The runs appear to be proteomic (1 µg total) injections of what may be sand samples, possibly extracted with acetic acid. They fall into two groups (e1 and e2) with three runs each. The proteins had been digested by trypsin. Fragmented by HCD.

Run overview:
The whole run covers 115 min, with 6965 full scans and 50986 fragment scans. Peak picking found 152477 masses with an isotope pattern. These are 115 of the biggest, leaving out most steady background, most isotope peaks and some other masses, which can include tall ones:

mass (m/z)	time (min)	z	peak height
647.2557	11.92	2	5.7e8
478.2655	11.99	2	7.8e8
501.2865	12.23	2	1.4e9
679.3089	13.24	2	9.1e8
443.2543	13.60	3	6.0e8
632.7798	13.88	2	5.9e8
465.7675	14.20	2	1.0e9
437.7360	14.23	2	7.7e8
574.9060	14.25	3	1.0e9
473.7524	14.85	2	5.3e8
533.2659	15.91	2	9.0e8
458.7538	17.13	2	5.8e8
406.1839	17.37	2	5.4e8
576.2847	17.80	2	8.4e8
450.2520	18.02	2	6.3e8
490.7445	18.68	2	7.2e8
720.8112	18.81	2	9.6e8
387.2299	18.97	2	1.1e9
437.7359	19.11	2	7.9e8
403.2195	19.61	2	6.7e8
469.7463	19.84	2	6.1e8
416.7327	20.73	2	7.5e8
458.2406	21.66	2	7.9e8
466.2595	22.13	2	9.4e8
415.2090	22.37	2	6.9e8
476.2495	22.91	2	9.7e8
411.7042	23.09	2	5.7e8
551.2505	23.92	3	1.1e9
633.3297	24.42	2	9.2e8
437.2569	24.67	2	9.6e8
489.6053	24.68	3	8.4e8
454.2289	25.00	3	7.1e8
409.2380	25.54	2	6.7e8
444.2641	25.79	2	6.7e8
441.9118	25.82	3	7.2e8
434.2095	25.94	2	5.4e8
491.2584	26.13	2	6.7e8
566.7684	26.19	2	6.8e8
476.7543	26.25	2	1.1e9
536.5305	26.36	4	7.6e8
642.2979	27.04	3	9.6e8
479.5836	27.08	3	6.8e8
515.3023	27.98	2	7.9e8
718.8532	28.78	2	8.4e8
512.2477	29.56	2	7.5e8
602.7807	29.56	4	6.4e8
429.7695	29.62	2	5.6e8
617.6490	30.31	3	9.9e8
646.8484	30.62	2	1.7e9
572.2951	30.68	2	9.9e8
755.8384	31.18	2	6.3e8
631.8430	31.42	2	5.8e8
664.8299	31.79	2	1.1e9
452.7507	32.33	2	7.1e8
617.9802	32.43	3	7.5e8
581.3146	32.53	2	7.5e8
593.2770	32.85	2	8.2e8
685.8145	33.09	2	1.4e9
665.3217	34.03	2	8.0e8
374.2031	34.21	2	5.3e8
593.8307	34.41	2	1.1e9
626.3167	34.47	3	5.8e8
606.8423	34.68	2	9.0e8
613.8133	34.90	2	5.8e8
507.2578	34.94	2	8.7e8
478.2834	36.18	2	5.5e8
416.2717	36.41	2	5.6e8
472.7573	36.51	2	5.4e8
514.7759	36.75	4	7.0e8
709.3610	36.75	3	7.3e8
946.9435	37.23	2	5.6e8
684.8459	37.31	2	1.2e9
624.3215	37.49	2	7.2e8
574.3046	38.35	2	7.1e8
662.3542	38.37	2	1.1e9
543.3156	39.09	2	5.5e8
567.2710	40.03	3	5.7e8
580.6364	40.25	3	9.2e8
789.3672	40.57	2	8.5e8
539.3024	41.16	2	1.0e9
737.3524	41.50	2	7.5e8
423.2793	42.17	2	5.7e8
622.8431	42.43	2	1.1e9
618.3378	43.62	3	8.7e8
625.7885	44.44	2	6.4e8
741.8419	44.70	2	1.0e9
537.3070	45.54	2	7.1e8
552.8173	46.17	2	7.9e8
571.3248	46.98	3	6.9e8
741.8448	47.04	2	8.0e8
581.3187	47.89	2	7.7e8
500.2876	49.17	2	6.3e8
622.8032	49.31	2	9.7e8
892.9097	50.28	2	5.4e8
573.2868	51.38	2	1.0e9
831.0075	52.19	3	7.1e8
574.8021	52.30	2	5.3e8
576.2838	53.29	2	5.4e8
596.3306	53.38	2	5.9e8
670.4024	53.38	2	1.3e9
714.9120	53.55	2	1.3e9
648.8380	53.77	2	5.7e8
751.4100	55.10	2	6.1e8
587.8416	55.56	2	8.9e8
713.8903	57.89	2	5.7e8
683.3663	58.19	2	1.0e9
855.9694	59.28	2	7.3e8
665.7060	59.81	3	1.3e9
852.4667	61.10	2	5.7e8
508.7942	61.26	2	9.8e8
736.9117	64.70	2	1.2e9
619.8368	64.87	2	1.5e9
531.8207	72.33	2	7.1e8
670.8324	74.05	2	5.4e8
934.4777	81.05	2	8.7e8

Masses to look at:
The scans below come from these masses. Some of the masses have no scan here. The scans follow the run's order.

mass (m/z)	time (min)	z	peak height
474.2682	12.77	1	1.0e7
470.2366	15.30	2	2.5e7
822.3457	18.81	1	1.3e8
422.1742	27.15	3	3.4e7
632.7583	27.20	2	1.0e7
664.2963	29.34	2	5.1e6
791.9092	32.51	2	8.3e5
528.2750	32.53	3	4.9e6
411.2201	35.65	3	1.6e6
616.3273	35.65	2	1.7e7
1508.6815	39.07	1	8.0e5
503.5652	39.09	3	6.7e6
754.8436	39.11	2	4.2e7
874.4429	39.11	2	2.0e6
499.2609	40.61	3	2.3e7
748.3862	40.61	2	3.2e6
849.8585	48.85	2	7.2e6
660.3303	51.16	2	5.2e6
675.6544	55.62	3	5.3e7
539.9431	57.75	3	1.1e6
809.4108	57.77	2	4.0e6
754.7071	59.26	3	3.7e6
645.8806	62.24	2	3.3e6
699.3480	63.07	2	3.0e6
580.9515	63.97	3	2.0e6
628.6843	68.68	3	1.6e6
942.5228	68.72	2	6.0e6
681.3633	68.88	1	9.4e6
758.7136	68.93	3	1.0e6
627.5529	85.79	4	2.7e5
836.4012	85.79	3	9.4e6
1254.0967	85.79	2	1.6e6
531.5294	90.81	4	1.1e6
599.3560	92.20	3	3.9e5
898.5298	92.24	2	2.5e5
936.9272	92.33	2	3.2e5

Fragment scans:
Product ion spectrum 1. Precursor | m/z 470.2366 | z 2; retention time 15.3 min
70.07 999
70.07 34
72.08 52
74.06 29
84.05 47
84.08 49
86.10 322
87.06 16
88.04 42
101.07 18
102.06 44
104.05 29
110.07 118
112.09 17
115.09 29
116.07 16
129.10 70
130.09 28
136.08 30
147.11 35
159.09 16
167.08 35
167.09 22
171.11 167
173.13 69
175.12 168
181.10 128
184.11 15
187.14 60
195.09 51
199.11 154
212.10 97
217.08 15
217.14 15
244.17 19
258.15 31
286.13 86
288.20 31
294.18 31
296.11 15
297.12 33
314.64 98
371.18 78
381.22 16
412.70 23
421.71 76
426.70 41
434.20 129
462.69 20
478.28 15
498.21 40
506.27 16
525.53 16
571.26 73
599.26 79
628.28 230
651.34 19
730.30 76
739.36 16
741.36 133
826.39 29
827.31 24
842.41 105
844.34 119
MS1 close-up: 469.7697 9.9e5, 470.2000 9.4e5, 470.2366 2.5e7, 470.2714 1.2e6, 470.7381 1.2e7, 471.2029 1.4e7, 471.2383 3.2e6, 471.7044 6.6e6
Fragment ions: imm(P) at 70.07 | imm(T) at 74.06 | imm(L/I) at 86.10 | imm(D) at 88.04 | imm(H) at 110.07 | imm(R-17) at 112.09 | int(GH-28) at 167.09 | a2 at 171.11 | y1 at 175.12 | b2-18 at 181.10 | int(GH) at 195.09 | b2 at 199.11 | y5^2 at 286.13 | b3-18 at 294.18 | y6^2 at 314.64 | y7^2 at 371.18 | y8-18^2 at 412.70 | y8^2 at 421.71 | y4 at 434.20 | a5 at 478.28 | b5 at 506.27 | y5 at 571.26 | y6 at 628.28 | y7 at 741.36 | y8 at 842.41
What it could be:
1) PTIGHGSDR (99%)

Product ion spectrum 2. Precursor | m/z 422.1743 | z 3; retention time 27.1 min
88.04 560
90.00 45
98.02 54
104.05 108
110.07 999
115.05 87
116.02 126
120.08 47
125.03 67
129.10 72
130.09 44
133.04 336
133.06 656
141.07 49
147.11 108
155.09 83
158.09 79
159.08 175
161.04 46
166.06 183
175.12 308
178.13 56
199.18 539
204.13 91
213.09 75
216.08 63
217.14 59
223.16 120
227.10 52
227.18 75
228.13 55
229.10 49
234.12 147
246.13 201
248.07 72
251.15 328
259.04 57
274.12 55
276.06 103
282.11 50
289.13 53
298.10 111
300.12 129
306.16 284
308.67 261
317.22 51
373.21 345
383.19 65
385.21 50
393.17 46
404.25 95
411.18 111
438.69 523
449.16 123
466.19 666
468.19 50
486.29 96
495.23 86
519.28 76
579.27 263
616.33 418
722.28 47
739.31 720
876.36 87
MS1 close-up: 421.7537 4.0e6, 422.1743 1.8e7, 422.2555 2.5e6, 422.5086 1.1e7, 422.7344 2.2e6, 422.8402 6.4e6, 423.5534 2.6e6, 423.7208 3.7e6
Fragment ions: a1 at 88.04 | imm(M) at 104.05 | imm(H) at 110.07 | imm(C(cam)) at 133.04 | y1-17 at 158.09 | y1 at 175.12 | int(LH-28) at 223.16 | int(C[Carbamidomethyl]L-28) at 246.13 | a2 at 248.07 | int(LH) at 251.15 | int(C[Carbamidomethyl]L) at 274.12 | b2 at 276.06 | y2-17 at 289.13 | int(HC[Carbamidomethyl]) at 298.10 | y2 at 306.16 | int(C[Carbamidomethyl]LH) at 411.18 | y6^2 at 438.69 | y3-17 at 449.16 | y3 at 466.19 | y7^2 at 495.23 | y4 at 579.27 | y5-17 at 722.28 | y5 at 739.31 | y6 at 876.36
What it could be:
1) DC[Carbamidomethyl]LHC[Carbamidomethyl]IC[Carbamidomethyl]MR (99%)

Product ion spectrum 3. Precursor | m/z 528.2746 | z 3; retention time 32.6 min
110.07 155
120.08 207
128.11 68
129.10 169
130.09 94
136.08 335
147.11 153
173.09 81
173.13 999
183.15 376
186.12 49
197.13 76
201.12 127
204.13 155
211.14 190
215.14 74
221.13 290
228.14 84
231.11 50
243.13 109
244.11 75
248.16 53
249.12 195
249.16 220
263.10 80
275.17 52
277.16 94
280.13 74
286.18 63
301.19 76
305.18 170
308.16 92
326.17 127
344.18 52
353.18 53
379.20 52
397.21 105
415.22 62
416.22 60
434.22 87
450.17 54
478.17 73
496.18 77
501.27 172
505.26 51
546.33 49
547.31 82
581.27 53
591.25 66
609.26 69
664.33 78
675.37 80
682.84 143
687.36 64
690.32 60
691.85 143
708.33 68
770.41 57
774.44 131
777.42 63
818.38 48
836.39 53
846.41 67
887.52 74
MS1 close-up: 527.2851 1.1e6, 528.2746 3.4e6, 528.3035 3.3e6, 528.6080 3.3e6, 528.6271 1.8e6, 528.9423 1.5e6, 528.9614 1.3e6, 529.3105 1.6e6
Fragment ions: imm(H) at 110.07 | y1-18 at 129.10 | y1-17 at 130.09 | y1 at 147.11 | a2 at 173.13 | y2-18 at 186.12 | b2 at 201.12 | y2 at 204.13 | y3 at 305.18 | int(IET-18) at 326.17 | int(IET) at 344.18 | y4-18 at 416.22 | y4 at 434.22 | int(ENDH) at 496.18 | y5 at 547.31 | y6 at 675.37 | y12-18^2 at 682.84 | y12^2 at 691.85 | y7 at 774.44 | y8 at 887.52
What it could be:
1) SIENDHLVQIETGK (99%)

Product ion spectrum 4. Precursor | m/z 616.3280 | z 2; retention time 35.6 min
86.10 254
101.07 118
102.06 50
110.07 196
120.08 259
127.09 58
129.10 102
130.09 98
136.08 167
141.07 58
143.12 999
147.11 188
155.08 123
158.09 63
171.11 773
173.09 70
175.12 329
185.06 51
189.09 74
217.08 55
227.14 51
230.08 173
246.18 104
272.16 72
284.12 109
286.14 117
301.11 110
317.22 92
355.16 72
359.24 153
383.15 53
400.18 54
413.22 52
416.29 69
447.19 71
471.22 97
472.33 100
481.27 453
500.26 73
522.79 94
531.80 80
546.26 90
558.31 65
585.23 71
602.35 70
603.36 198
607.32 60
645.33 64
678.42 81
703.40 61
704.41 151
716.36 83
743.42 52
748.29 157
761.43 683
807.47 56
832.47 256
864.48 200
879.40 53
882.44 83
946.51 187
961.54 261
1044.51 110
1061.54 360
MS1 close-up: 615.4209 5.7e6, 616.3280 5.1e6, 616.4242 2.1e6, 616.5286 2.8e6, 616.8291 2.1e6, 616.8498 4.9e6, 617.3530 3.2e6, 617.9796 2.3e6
Fragment ions: imm(L/I) at 86.10 | a2 at 143.12 | y1-17 at 158.09 | b2 at 171.11 | y1 at 175.12 | int(DN) at 230.08 | b3 at 286.14 | int(DNA) at 301.11 | y3 at 359.24 | b4-17 at 383.15 | b4 at 400.18 | b5 at 471.22 | y4 at 472.33 | y5 at 603.36 | p-18^2 at 607.32 | y6 at 704.41 | y7-18 at 743.42 | y7 at 761.43 | y8 at 832.47 | y9 at 946.51 | y10-17 at 1044.51 | y10 at 1061.54
What it could be:
1) AVDNAGTMIAIR (99%)
Another precursor seems to contribute: SSAHSDYPISEQYDGPLDSTHR [z=4] - y4 at 500.26 | b6 at 585.23 | b7 at 748.29 | y8 at 882.44

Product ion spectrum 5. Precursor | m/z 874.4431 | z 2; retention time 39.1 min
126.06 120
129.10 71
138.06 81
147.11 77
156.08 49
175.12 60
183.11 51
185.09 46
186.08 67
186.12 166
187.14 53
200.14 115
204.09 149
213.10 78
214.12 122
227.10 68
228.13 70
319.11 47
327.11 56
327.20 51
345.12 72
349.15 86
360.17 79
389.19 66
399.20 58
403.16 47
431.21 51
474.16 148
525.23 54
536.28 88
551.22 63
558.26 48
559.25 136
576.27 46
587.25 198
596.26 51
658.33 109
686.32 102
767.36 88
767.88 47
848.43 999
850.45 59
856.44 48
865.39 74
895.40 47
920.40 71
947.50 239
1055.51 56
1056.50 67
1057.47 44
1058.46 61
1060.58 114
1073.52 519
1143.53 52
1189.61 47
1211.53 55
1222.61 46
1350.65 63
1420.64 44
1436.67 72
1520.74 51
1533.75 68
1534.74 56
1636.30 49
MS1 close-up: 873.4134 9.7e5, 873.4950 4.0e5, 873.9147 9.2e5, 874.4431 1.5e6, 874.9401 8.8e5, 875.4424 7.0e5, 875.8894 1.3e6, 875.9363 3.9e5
Fragment ions: y1 at 175.12 | a2 at 187.14 | int(PSC[Carbamidomethyl]-18) at 327.11 | int(PSC[Carbamidomethyl]) at 345.12 | int(C[Carbamidomethyl]EL) at 403.16 | int(PSC[Carbamidomethyl]E) at 474.16 | y4 at 536.28 | b5 at 559.25 | int(PSC[Carbamidomethyl]EL) at 587.25 | int(PSC[Carbamidomethyl]ELV) at 686.32 | y13^2 at 767.36 | y7 at 848.43 | y8 at 947.50 | y9 at 1060.58 | y10 at 1189.61 | y12 at 1436.67 | y13 at 1533.75
What it could be:
1) LTPSC[Carbamidomethyl]ELVPSQPTYR (99%)

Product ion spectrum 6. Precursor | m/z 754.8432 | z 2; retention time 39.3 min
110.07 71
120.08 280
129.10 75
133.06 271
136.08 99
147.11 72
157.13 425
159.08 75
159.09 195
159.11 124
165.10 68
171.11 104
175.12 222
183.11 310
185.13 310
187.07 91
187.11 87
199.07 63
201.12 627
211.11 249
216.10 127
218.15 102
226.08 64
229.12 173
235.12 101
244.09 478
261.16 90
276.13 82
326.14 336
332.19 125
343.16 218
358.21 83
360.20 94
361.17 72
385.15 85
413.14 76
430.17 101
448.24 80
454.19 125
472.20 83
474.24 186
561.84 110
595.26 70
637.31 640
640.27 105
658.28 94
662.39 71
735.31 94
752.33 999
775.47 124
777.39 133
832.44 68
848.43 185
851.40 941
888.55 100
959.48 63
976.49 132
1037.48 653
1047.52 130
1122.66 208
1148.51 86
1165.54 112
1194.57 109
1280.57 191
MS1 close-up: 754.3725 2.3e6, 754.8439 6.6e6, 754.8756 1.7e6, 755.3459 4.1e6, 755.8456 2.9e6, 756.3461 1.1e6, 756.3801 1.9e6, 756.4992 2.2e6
Fragment ions: imm(Y) at 136.08 | imm(W) at 159.09 | y1 at 175.12 | a2 at 201.12 | b2-18 at 211.11 | int(DQ-28) at 216.10 | b2 at 229.12 | int(DQ) at 244.09 | b3-18 at 326.14 | int(VDQ) at 343.16 | y3 at 360.20 | int(DQW) at 430.17 | b4-18 at 454.19 | b4 at 472.20 | y4 at 474.24 | y5 at 637.31 | b5-18 at 640.27 | b5 at 658.28 | y6-17 at 735.31 | y6 at 752.33 | y7 at 851.40 | y8 at 1037.48 | y9-17 at 1148.51 | y9 at 1165.54 | y10 at 1280.57
What it could be:
1) EVDQWVDYNNAR (99%)
Another precursor seems to contribute: ALESMQASLETEAK [z=2] - y1 at 147.11 | b2 at 185.13 | y2 at 218.15 | y4 at 448.24 | y7 at 777.39 | y8 at 848.43 | y9 at 976.49 | y11 at 1194.57

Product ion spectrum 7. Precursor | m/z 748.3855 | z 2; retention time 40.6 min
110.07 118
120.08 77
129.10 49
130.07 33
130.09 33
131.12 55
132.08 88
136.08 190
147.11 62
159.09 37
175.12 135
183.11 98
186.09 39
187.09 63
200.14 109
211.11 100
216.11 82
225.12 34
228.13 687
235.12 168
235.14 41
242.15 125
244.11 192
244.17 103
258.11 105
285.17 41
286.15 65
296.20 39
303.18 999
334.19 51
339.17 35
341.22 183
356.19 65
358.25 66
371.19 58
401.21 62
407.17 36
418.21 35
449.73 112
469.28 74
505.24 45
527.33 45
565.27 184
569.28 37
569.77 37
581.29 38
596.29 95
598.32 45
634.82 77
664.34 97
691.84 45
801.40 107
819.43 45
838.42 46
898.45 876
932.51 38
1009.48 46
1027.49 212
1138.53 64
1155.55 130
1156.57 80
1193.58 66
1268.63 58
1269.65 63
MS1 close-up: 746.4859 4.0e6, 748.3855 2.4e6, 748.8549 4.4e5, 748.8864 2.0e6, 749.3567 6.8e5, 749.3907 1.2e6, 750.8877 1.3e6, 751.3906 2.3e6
Fragment ions: imm(H) at 110.07 | imm(F) at 120.08 | y1 at 175.12 | a2 at 200.14 | b2-17 at 211.11 | b2 at 228.13 | int(PH) at 235.12 | int(LQ) at 242.15 | int(QE) at 258.11 | y2-18 at 285.17 | y2-17 at 286.15 | y2 at 303.18 | int(PHV) at 334.19 | b3 at 341.22 | int(NLQ) at 356.19 | int(LQE) at 371.19 | y6^2 at 401.21 | y3 at 418.21 | y7^2 at 449.73 | b4 at 469.28 | y8-18^2 at 505.24 | y4 at 565.27 | y9-18^2 at 569.28 | y9-17^2 at 569.77 | b5-17 at 581.29 | int(PHVFD) at 596.29 | b5 at 598.32 | y10^2 at 634.82 | y5 at 664.34 | y11^2 at 691.84 | y6 at 801.40 | y7 at 898.45 | y8-18 at 1009.48 | y8 at 1027.49 | y9-17 at 1138.53 | y9 at 1155.55 | b10 at 1193.58 | y10 at 1268.63
What it could be:
1) LNLQEPHVFDQR (99%)

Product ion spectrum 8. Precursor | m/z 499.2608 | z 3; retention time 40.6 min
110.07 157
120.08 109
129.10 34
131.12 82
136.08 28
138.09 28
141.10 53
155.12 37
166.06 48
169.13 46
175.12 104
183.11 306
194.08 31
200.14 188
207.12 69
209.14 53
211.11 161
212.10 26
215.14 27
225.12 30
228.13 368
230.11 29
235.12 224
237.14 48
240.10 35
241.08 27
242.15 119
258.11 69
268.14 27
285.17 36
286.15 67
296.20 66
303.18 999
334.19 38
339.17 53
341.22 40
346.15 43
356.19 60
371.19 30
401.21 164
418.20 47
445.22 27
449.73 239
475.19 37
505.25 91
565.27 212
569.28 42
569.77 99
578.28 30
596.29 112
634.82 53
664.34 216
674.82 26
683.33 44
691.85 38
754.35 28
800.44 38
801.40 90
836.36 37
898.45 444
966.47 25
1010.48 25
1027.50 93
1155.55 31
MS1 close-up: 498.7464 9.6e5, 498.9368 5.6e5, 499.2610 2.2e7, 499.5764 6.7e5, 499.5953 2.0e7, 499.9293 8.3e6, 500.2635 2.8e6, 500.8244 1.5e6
Same neutral mass as scan 7, at another charge and at about the same time. Shared peaks include scan 7's y6, y6^2, y7, y7^2, y8, y9, y10^2 and y11^2.
Fragment ions: imm(H) at 110.07 | imm(F) at 120.08 | y1 at 175.12 | a2 at 200.14 | int(PH-28) at 207.12 | int(HV-28) at 209.14 | b2-17 at 211.11 | b2 at 228.13 | int(QE-28) at 230.11 | int(PH) at 235.12 | int(HV) at 237.14 | int(QE-18) at 240.10 | int(LQ) at 242.15 | int(QE) at 258.11 | y2-18 at 285.17 | y2-17 at 286.15 | y2 at 303.18 | int(PHV) at 334.19 | b3 at 341.22 | int(NLQ) at 356.19 | int(LQE) at 371.19 | y6^2 at 401.21 | y3 at 418.20 | y7^2 at 449.73 | y8-18^2 at 505.25 | y4 at 565.27 | y9-18^2 at 569.28 | y9-17^2 at 569.77 | y9^2 at 578.28 | int(PHVFD) at 596.29 | y10^2 at 634.82 | y5 at 664.34 | y11-17^2 at 683.33 | y11^2 at 691.85 | y6 at 801.40 | y7 at 898.45 | y8 at 1027.50 | y9 at 1155.55
What it could be:
1) LNLQEPHVFDQR (99%)

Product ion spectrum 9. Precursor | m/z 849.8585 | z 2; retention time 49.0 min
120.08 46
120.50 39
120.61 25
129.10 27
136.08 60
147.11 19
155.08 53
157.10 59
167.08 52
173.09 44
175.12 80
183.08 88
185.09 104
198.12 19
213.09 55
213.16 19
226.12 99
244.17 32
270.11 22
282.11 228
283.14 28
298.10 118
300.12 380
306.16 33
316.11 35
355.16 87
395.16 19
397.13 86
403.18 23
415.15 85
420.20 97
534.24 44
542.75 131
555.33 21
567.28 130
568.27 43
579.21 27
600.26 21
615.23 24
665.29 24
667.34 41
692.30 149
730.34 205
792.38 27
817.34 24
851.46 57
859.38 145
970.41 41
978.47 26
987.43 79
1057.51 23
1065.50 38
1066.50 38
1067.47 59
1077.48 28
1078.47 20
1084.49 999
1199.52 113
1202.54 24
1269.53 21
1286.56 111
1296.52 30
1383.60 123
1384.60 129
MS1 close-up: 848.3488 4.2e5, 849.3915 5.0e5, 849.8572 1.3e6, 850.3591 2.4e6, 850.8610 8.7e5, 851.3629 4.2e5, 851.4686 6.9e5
Fragment ions: imm(F) at 120.08 | imm(Y) at 136.08 | int(PS-28) at 157.10 | int(PS-18) at 167.08 | a2 at 173.09 | y1 at 175.12 | b2-18 at 183.08 | int(PS) at 185.09 | int(PQ-28) at 198.12 | int(DP) at 213.09 | int(PQ) at 226.12 | int(DPS-18) at 282.11 | b3-18 at 298.10 | int(DPS) at 300.12 | y2 at 306.16 | b3 at 316.11 | int(PQE) at 355.16 | b4-18 at 395.16 | y3-17 at 403.18 | int(DPSD) at 415.15 | y3 at 420.20 | y8-17^2 at 534.24 | y8^2 at 542.75 | y4 at 567.28 | y9^2 at 600.26 | b6 at 615.23 | y11^2 at 692.30 | y5 at 730.34 | y6 at 859.38 | y7-17 at 970.41 | y7 at 987.43 | y8-17 at 1067.47 | y8 at 1084.49 | y9 at 1199.52 | y10-17 at 1269.53 | y10 at 1286.56 | y11 at 1383.60 | y11 13C at 1384.60
What it could be:
1) EADPSDPQEYFNMR (99%)

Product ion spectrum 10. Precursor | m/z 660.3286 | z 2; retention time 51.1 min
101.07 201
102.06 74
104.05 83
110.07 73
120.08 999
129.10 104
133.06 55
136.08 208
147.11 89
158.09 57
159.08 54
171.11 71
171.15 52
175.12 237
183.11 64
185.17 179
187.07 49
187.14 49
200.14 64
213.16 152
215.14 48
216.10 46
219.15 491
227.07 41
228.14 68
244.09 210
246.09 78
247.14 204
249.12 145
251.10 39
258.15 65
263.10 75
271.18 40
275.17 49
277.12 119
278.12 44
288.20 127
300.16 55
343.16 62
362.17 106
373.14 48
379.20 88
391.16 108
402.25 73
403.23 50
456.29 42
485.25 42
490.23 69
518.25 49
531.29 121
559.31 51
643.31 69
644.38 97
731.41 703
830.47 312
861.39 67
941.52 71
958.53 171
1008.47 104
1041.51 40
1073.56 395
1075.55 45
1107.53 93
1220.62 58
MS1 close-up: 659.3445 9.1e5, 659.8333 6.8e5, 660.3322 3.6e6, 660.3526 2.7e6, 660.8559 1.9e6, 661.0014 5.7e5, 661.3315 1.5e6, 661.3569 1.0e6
Fragment ions: nothing assigned
What it could be: no reliable match
A peptide near this m/z would explain some peaks: VFDQVSLENLR [z=2] - y1 at 175.12 | b2 at 247.14 | y2 at 288.20 | b3 at 362.17 | y3 at 402.25 | b4 at 490.23 | y4 at 531.29 | y6 at 731.41 | y7 at 830.47 | y8 at 958.53 | y9 at 1073.56

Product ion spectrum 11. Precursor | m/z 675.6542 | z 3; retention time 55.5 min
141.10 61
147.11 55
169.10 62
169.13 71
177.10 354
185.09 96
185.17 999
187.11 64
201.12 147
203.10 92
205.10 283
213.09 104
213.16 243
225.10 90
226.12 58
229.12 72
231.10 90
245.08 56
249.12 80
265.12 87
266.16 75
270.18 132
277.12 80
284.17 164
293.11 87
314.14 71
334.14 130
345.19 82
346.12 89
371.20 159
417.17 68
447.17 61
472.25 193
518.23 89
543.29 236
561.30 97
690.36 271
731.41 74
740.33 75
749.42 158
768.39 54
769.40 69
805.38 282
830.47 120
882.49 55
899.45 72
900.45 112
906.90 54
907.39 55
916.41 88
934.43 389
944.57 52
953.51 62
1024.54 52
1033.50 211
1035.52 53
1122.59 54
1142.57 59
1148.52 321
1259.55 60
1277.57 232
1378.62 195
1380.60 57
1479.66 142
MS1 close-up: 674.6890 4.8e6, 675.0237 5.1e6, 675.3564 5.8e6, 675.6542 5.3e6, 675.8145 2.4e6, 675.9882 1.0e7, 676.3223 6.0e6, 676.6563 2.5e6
Fragment ions: y1 at 147.11 | y3-18^2 at 177.10 | int(TT-18) at 185.09 | a2 at 185.17 | int(VE-28) at 201.12 | int(TT) at 203.10 | int(GF) at 205.10 | int(ET-18) at 213.09 | b2 at 213.16 | int(SH) at 225.10 | int(VE) at 229.12 | int(ET) at 231.10 | int(ED) at 245.08 | int(FE-28) at 249.12 | y2-18 at 266.16 | b3 at 270.18 | int(FE) at 277.12 | y2 at 284.17 | int(GFE) at 334.14 | int(TED) at 346.12 | y3 at 371.20 | int(TTED) at 447.17 | y4 at 472.25 | y5 at 543.29 | y6 at 690.36 | y13^2 at 740.33 | y7 at 805.38 | y16^2 at 906.90 | y8-18 at 916.41 | y8 at 934.43 | y9 at 1033.50 | y10 at 1148.52 | y11-18 at 1259.55 | y11 at 1277.57 | y12 at 1378.62 | y13 at 1479.66
What it could be:
1) VIGFETTEDVEDFATSHK (99%)

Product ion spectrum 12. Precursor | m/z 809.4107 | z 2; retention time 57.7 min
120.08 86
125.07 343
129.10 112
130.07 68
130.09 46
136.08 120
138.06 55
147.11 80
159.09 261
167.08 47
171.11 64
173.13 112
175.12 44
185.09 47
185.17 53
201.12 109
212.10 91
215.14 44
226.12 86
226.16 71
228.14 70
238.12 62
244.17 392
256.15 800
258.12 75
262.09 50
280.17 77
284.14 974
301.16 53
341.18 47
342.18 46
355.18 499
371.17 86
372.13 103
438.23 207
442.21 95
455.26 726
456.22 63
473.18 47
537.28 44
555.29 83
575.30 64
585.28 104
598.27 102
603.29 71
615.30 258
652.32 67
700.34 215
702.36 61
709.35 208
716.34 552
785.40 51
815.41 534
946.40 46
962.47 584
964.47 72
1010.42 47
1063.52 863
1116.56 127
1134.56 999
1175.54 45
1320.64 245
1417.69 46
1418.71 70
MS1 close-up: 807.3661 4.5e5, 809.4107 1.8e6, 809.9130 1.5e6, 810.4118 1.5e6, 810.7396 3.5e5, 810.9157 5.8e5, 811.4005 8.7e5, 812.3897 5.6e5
Fragment ions: imm(F) at 120.08 | y1-18 at 129.10 | y1-17 at 130.09 | y1 at 147.11 | imm(W) at 159.09 | int(SP-18) at 167.08 | a2 at 173.13 | int(SP) at 185.09 | b2 at 201.12 | int(PN) at 212.10 | y2-18 at 226.16 | y2 at 244.17 | int(PW-28) at 256.15 | int(WA) at 258.12 | int(TC[Carbamidomethyl]) at 262.09 | b3-18 at 280.17 | int(PW) at 284.14 | y3-17 at 341.18 | int(PWA) at 355.18 | int(SPW) at 371.17 | int(C[Carbamidomethyl]PN) at 372.13 | y4-17 at 438.23 | int(SPWA) at 442.21 | y4 at 455.26 | int(TC[Carbamidomethyl]PN) at 473.18 | b5-18 at 537.28 | b5 at 555.29 | y5-17 at 598.27 | int(PWATF) at 603.29 | y5 at 615.30 | y12-18^2 at 700.34 | int(PWATFV) at 702.36 | y12^2 at 709.35 | y6 at 716.34 | b7-18 at 785.40 | y7 at 815.41 | y8 at 962.47 | y9 at 1063.52 | y10-18 at 1116.56 | y10 at 1134.56 | y11 at 1320.64 | y12 at 1417.69
What it could be:
1) LSPWATFVTC[Carbamidomethyl]PNPK (99%)

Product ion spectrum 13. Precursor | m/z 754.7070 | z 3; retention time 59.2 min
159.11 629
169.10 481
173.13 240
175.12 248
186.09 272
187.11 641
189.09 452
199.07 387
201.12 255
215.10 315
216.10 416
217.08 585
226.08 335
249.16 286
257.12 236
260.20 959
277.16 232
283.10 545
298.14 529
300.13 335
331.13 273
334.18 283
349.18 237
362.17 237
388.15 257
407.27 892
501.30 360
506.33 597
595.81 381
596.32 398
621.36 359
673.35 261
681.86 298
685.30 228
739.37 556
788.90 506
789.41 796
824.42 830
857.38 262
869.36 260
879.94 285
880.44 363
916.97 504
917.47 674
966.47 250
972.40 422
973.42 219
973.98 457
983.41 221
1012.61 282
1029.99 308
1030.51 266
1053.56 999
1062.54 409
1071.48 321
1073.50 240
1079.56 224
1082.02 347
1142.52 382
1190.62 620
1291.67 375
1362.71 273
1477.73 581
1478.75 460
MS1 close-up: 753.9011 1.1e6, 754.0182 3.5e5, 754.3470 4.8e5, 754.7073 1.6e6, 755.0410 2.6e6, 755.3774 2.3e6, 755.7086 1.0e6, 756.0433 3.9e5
Fragment ions: a2 at 159.11 | b2-18 at 169.10 | int(GQ) at 186.09 | b2 at 187.11 | int(SE-28) at 189.09 | int(SE-18) at 199.07 | int(VD) at 215.10 | int(SE) at 217.08 | int(GQA) at 257.12 | y2 at 260.20 | b3-18 at 298.14 | int(NGQ) at 300.13 | int(SEN) at 331.13 | int(FVD) at 362.17 | int(SENG) at 388.15 | y3 at 407.27 | y4 at 506.33 | y10^2 at 595.81 | y5 at 621.36 | y12^2 at 681.86 | y13^2 at 739.37 | y14^2 at 788.90 | y14^2 13C at 789.41 | y15^2 at 824.42 | y16-17^2 at 879.94 | y16-17^2 13C at 880.44 | y17^2 at 916.97 | y17^2 13C at 917.47 | y18^2 at 973.98 | y19-17^2 at 1029.99 | y9 at 1053.56 | y20-17^2 at 1073.50 | y20^2 at 1082.02 | y10 at 1190.62 | y11 at 1291.67 | y12 at 1362.71 | y13 at 1477.73
What it could be:
1) VSENGQAVDATHGEFVDVFLK (99%)

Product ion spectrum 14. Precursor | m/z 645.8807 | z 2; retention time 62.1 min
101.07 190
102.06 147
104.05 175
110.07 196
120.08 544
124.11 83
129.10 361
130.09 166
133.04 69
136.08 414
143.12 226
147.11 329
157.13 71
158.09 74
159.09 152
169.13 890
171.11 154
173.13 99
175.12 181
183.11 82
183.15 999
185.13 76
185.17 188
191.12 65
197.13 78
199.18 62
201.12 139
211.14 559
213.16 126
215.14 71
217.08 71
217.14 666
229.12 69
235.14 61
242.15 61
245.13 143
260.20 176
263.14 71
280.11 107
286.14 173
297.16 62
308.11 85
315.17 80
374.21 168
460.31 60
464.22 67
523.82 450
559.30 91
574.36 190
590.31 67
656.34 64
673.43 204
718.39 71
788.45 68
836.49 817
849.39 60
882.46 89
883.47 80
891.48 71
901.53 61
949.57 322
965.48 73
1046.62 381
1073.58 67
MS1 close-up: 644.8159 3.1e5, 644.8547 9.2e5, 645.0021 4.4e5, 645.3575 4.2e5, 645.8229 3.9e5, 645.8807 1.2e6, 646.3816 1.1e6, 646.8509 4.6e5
Fragment ions: imm(M) at 104.05 | y1-18 at 129.10 | y1-17 at 130.09 | imm(Y) at 136.08 | y1 at 147.11 | a2 at 217.14 | b2 at 245.13 | y2 at 260.20 | int(NSI-18) at 297.16 | int(NSI) at 315.17 | int(PLY) at 374.21 | y4 at 460.31 | int(YVNS) at 464.22 | y9^2 at 523.82 | y5 at 574.36 | y6 at 673.43 | y7 at 836.49 | y8 at 949.57 | y9 at 1046.62
What it could be:
1) LMPLYVNSILK (99%)

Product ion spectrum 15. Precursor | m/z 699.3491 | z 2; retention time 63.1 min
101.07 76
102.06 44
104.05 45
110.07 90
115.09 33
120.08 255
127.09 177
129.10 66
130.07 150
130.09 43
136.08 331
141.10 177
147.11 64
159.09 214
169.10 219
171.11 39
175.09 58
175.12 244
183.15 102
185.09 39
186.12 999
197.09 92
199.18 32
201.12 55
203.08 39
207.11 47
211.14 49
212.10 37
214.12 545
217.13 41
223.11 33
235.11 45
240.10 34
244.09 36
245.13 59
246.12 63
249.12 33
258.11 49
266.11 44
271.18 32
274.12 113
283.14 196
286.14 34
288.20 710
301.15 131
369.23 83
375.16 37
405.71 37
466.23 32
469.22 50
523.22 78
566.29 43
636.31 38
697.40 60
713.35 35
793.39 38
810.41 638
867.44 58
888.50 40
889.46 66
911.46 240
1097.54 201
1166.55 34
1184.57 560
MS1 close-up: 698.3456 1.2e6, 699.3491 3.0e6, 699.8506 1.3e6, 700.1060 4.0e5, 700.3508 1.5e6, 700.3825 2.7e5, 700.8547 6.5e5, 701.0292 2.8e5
Fragment ions: nothing assigned
What it could be: unassigned

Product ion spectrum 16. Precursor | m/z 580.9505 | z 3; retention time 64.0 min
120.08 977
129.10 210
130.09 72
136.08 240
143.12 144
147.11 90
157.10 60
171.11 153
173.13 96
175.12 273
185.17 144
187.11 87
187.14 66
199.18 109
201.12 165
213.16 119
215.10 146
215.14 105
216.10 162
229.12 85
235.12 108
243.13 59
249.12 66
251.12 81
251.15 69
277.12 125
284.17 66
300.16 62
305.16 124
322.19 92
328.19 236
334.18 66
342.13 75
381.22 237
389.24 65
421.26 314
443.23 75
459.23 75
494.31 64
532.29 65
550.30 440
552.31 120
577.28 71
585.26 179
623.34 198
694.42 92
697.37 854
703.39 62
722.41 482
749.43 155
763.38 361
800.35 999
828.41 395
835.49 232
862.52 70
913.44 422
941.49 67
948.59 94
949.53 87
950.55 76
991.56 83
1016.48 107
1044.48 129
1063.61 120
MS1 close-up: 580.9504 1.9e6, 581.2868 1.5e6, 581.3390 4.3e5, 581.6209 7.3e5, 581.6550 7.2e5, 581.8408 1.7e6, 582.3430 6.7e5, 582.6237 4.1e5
Fragment ions: imm(F) at 120.08 | y1 at 175.12 | int(DI-28) at 201.12 | b2 at 216.10 | int(DI) at 229.12 | int(FE-28) at 249.12 | int(FE) at 277.12 | y2-17 at 305.16 | y2 at 322.19 | int(PED) at 342.13 | y3 at 421.26 | b4 at 459.23 | y4-18 at 532.29 | y4 at 550.30 | y5 at 697.37 | y12^2 at 763.38 | b7 at 800.35 | y6 at 828.41 | b8 at 913.44 | y7 at 941.49 | a9 at 1016.48 | b9 at 1044.48
What it could be:
1) SQSRPEDIMFEVFR (99%)

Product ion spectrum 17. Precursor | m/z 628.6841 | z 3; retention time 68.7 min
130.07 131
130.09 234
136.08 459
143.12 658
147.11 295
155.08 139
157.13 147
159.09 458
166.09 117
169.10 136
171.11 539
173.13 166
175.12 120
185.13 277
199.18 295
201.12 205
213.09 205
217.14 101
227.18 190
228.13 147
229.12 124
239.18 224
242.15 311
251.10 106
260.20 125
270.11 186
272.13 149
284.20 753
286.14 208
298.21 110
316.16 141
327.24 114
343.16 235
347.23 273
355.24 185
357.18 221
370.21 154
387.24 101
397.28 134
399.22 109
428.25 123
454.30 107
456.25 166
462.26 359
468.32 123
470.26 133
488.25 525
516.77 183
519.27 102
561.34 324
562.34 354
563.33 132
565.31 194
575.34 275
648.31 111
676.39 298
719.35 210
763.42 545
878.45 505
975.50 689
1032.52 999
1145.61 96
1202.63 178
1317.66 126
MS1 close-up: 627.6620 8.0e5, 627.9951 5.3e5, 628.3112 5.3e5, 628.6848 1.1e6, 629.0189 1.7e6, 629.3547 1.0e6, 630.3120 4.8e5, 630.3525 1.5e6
Fragment ions: y1-17 at 130.09 | a2 at 143.12 | y1 at 147.11 | int(GP) at 155.08 | int(LA-28) at 157.13 | b2 at 171.11 | int(SI-28) at 173.13 | int(LA) at 185.13 | int(LI-28) at 199.18 | int(SI) at 201.12 | int(PD) at 213.09 | int(LI) at 227.18 | int(GLG) at 228.13 | int(ID) at 229.12 | y2 at 260.20 | int(GPD) at 270.11 | int(VDG) at 272.13 | b3 at 284.20 | int(AVD) at 286.14 | int(ILA) at 298.21 | int(AVDG) at 343.16 | y3 at 347.23 | b4 at 397.28 | int(LAVD) at 399.22 | y4 at 462.26 | b5 at 468.32 | y9^2 at 488.25 | y10^2 at 516.77 | y5 at 575.34 | y6 at 676.39 | y7 at 763.42 | y8 at 878.45 | y9 at 975.50 | y10 at 1032.52 | y11 at 1145.61 | y12 at 1202.63 | y13 at 1317.66
What it could be:
1) GLILAVDGLGPDSTIDSIK (99%)

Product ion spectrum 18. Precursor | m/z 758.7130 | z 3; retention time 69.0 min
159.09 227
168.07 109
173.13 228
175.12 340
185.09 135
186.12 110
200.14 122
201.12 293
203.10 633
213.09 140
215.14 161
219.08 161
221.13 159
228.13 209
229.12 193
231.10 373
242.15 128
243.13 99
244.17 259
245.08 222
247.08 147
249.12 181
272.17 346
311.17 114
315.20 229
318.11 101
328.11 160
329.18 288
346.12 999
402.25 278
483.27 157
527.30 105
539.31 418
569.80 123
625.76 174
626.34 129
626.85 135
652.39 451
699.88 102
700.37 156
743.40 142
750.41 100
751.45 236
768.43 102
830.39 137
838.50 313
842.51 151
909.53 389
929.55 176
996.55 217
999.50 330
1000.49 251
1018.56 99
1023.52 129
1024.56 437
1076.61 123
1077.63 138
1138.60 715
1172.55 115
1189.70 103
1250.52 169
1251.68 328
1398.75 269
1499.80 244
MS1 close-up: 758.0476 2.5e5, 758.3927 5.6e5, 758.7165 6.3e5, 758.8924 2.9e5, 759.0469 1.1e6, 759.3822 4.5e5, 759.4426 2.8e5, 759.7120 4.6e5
Fragment ions: y1 at 175.12 | int(NL-28) at 200.14 | a2 at 203.10 | b2-18 at 213.09 | int(LT) at 215.14 | int(DM-28) at 219.08 | int(TF-28) at 221.13 | int(NL) at 228.13 | b2 at 231.10 | int(ED) at 245.08 | int(DM) at 247.08 | int(TF) at 249.12 | int(NLT-18) at 311.17 | int(DMA) at 318.11 | b3-18 at 328.11 | int(NLT) at 329.18 | b3 at 346.12 | y3 at 402.25 | y4 at 539.31 | y10^2 at 569.80 | y11^2 at 626.34 | y5 at 652.39 | y12^2 at 699.88 | y12^2 13C at 700.37 | y13^2 at 750.41 | y7 at 838.50 | y8 at 909.53 | y9 at 1024.56 | y10 at 1138.60 | y11 at 1251.68 | y12 at 1398.75 | y13 at 1499.80
What it could be:
1) TEDMANLTFLNDASVLHNLR (99%)

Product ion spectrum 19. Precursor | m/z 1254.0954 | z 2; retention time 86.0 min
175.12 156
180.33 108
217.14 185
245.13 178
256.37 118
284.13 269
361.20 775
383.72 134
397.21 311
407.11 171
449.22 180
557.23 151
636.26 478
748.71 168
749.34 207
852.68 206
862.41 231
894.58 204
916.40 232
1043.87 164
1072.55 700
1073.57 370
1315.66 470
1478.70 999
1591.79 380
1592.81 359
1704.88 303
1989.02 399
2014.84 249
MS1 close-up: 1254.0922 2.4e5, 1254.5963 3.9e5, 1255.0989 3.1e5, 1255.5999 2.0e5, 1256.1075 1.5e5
Fragment ions: y1 at 175.12 | a2 at 217.14 | b2 at 245.13 | int(PAD) at 284.13 | y2 at 361.20 | int(PADL) at 397.21 | int(MDC[Carbamidomethyl]) at 407.11 | y4 at 636.26 | y5 at 749.34 | y6 at 862.41 | b8 at 916.40 | y8 at 1072.55 | y10 at 1315.66 | y11 at 1478.70 | y12 at 1591.79 | y13 at 1704.88
What it could be:
1) IMDC[Carbamidomethyl]PADLIYNEPLLIC[Carbamidomethyl]DWR (99%)

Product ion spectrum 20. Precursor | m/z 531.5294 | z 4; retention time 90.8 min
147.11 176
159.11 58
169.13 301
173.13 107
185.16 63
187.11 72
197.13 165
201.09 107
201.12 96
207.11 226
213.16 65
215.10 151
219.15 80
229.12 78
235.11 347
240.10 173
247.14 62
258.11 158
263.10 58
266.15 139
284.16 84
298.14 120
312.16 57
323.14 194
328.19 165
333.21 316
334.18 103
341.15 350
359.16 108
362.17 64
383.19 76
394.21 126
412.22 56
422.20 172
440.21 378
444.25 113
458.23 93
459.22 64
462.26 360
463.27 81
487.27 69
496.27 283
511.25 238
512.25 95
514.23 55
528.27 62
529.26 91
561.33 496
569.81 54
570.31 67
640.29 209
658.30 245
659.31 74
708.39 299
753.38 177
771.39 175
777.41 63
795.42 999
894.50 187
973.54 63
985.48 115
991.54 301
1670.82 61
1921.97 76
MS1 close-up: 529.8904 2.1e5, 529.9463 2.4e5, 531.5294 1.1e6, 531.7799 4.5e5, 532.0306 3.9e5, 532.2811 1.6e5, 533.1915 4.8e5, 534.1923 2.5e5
Fragment ions: y1 at 147.11 | int(VS-28) at 159.11 | int(PV-28) at 169.13 | int(TV-28) at 173.13 | int(LV-28) at 185.16 | int(VS) at 187.11 | int(PV) at 197.13 | int(AE) at 201.09 | int(TV) at 201.12 | int(SF-28) at 207.11 | int(LV) at 213.16 | int(VD) at 215.10 | int(FV-28) at 219.15 | int(VE) at 229.12 | int(SF) at 235.11 | b2-18 at 240.10 | int(FV) at 247.14 | b2 at 258.11 | int(DF) at 263.10 | int(PVS-18) at 266.15 | int(PVS) at 284.16 | int(LVD) at 328.19 | y3 at 333.21 | int(VSF) at 334.18 | b3-18 at 341.15 | b3 at 359.16 | int(VDF) at 362.17 | b4-18 at 440.21 | y4-18 at 444.25 | b4 at 458.23 | int(VDFP) at 459.22 | y4 at 462.26 | y9-18^2 at 487.27 | y9^2 at 496.27 | b5-18 at 511.25 | b5 at 529.26 | y5 at 561.33 | y10^2 at 569.81 | y10^2 13C at 570.31 | b6-18 at 640.29 | b6 at 658.30 | y6 at 708.39 | b7-18 at 753.38 | b7 at 771.39 | y7-18 at 777.41 | y7 at 795.42 | y8 at 894.50 | y9-18 at 973.54 | b9 at 985.48 | y9 at 991.54
What it could be:
1) EQTVAELVDFPVSFVESVK (99%)

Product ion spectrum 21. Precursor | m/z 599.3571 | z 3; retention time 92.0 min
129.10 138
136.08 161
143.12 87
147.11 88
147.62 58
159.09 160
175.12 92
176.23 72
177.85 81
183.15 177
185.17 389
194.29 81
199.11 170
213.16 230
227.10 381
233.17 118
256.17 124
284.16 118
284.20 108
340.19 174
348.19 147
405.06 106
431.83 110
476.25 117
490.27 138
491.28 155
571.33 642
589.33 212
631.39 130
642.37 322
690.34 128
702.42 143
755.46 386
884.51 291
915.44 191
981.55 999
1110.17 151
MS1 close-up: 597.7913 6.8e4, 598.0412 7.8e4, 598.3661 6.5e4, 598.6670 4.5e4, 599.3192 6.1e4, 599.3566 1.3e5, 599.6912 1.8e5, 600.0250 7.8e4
Fragment ions: imm(W) at 159.09 | y1 at 175.12 | a2 at 185.17 | int(PE-28) at 199.11 | b2 at 213.16 | int(PE) at 227.10 | int(IAA) at 256.17 | b3 at 284.20 | int(LPE) at 340.19 | int(SFI) at 348.19 | y8^2 at 491.28 | y4 at 571.33 | b6 at 589.33 | y5 at 642.37 | b7 at 702.42 | y6 at 755.46 | y7 at 884.51 | y8 at 981.55
What it could be:
1) VIAASFILPELAPLWR (99%)

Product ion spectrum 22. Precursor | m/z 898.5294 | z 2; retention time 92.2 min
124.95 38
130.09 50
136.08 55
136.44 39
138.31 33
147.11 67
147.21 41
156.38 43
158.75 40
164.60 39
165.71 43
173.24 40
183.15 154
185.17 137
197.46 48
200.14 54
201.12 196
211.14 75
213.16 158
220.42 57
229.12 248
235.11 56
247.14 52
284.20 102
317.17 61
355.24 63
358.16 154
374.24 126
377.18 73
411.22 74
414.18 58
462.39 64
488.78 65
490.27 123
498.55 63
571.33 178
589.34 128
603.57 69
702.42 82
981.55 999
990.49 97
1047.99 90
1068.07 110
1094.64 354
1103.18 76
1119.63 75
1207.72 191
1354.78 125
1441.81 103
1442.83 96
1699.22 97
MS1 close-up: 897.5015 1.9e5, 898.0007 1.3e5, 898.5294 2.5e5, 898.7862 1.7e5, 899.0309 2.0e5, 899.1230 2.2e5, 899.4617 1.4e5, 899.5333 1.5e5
Same neutral mass as scan 21, at another charge and at about the same time. The peaks in common include that scan's b2, b3, b6, b7, y4 and y8.
Fragment ions: int(LP-28) at 183.15 | a2 at 185.17 | int(LP) at 211.14 | b2 at 213.16 | int(SF) at 235.11 | b3 at 284.20 | b4 at 355.24 | int(FIL) at 374.24 | int(AASF) at 377.18 | int(PELA) at 411.22 | y4 at 571.33 | b6 at 589.34 | b7 at 702.42 | y8 at 981.55 | y9 at 1094.64 | y10 at 1207.72 | y11 at 1354.78 | y12 at 1441.81
What it could be:
1) VIAASFILPELAPLWR (99%)

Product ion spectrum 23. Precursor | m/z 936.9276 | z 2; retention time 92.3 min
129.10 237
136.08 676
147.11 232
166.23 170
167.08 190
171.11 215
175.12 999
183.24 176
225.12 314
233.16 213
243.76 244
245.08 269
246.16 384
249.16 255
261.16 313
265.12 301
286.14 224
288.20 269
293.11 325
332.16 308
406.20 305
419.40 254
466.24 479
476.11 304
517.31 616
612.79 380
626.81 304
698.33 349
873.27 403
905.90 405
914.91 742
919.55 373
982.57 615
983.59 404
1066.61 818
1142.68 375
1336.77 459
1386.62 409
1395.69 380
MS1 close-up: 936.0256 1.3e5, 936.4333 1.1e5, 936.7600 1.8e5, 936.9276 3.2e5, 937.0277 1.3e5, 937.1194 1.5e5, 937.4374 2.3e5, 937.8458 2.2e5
Fragment ions: nothing assigned
What it could be: no peptide assigned

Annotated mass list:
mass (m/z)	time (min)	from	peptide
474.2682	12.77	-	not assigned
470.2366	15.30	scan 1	PTIGHGSDR
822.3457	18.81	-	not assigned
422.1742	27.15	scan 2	DC[Carbamidomethyl]LHC[Carbamidomethyl]IC[Carbamidomethyl]MR
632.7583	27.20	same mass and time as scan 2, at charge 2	DC[Carbamidomethyl]LHC[Carbamidomethyl]IC[Carbamidomethyl]MR
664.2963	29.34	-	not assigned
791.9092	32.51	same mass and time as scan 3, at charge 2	SIENDHLVQIETGK
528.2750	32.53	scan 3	SIENDHLVQIETGK
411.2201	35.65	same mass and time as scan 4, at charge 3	AVDNAGTMIAIR
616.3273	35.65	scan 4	AVDNAGTMIAIR
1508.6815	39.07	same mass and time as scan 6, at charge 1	EVDQWVDYNNAR
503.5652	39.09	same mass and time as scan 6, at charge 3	EVDQWVDYNNAR
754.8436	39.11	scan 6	EVDQWVDYNNAR
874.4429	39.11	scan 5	LTPSC[Carbamidomethyl]ELVPSQPTYR
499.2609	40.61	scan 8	LNLQEPHVFDQR
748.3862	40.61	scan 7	LNLQEPHVFDQR
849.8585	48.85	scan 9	EADPSDPQEYFNMR
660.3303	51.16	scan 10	not assigned
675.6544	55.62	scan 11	VIGFETTEDVEDFATSHK
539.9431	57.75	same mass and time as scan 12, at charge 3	LSPWATFVTC[Carbamidomethyl]PNPK
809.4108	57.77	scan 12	LSPWATFVTC[Carbamidomethyl]PNPK
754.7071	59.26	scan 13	VSENGQAVDATHGEFVDVFLK
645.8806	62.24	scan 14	LMPLYVNSILK
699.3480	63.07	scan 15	not assigned
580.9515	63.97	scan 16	SQSRPEDIMFEVFR
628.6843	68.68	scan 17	GLILAVDGLGPDSTIDSIK
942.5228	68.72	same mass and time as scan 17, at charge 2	GLILAVDGLGPDSTIDSIK
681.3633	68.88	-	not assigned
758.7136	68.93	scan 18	TEDMANLTFLNDASVLHNLR
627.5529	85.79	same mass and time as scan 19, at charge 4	IMDC[Carbamidomethyl]PADLIYNEPLLIC[Carbamidomethyl]DWR
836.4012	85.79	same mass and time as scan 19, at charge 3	IMDC[Carbamidomethyl]PADLIYNEPLLIC[Carbamidomethyl]DWR
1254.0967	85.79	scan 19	IMDC[Carbamidomethyl]PADLIYNEPLLIC[Carbamidomethyl]DWR
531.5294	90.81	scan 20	EQTVAELVDFPVSFVESVK
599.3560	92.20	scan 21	VIAASFILPELAPLWR
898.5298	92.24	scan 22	VIAASFILPELAPLWR
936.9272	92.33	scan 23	not assigned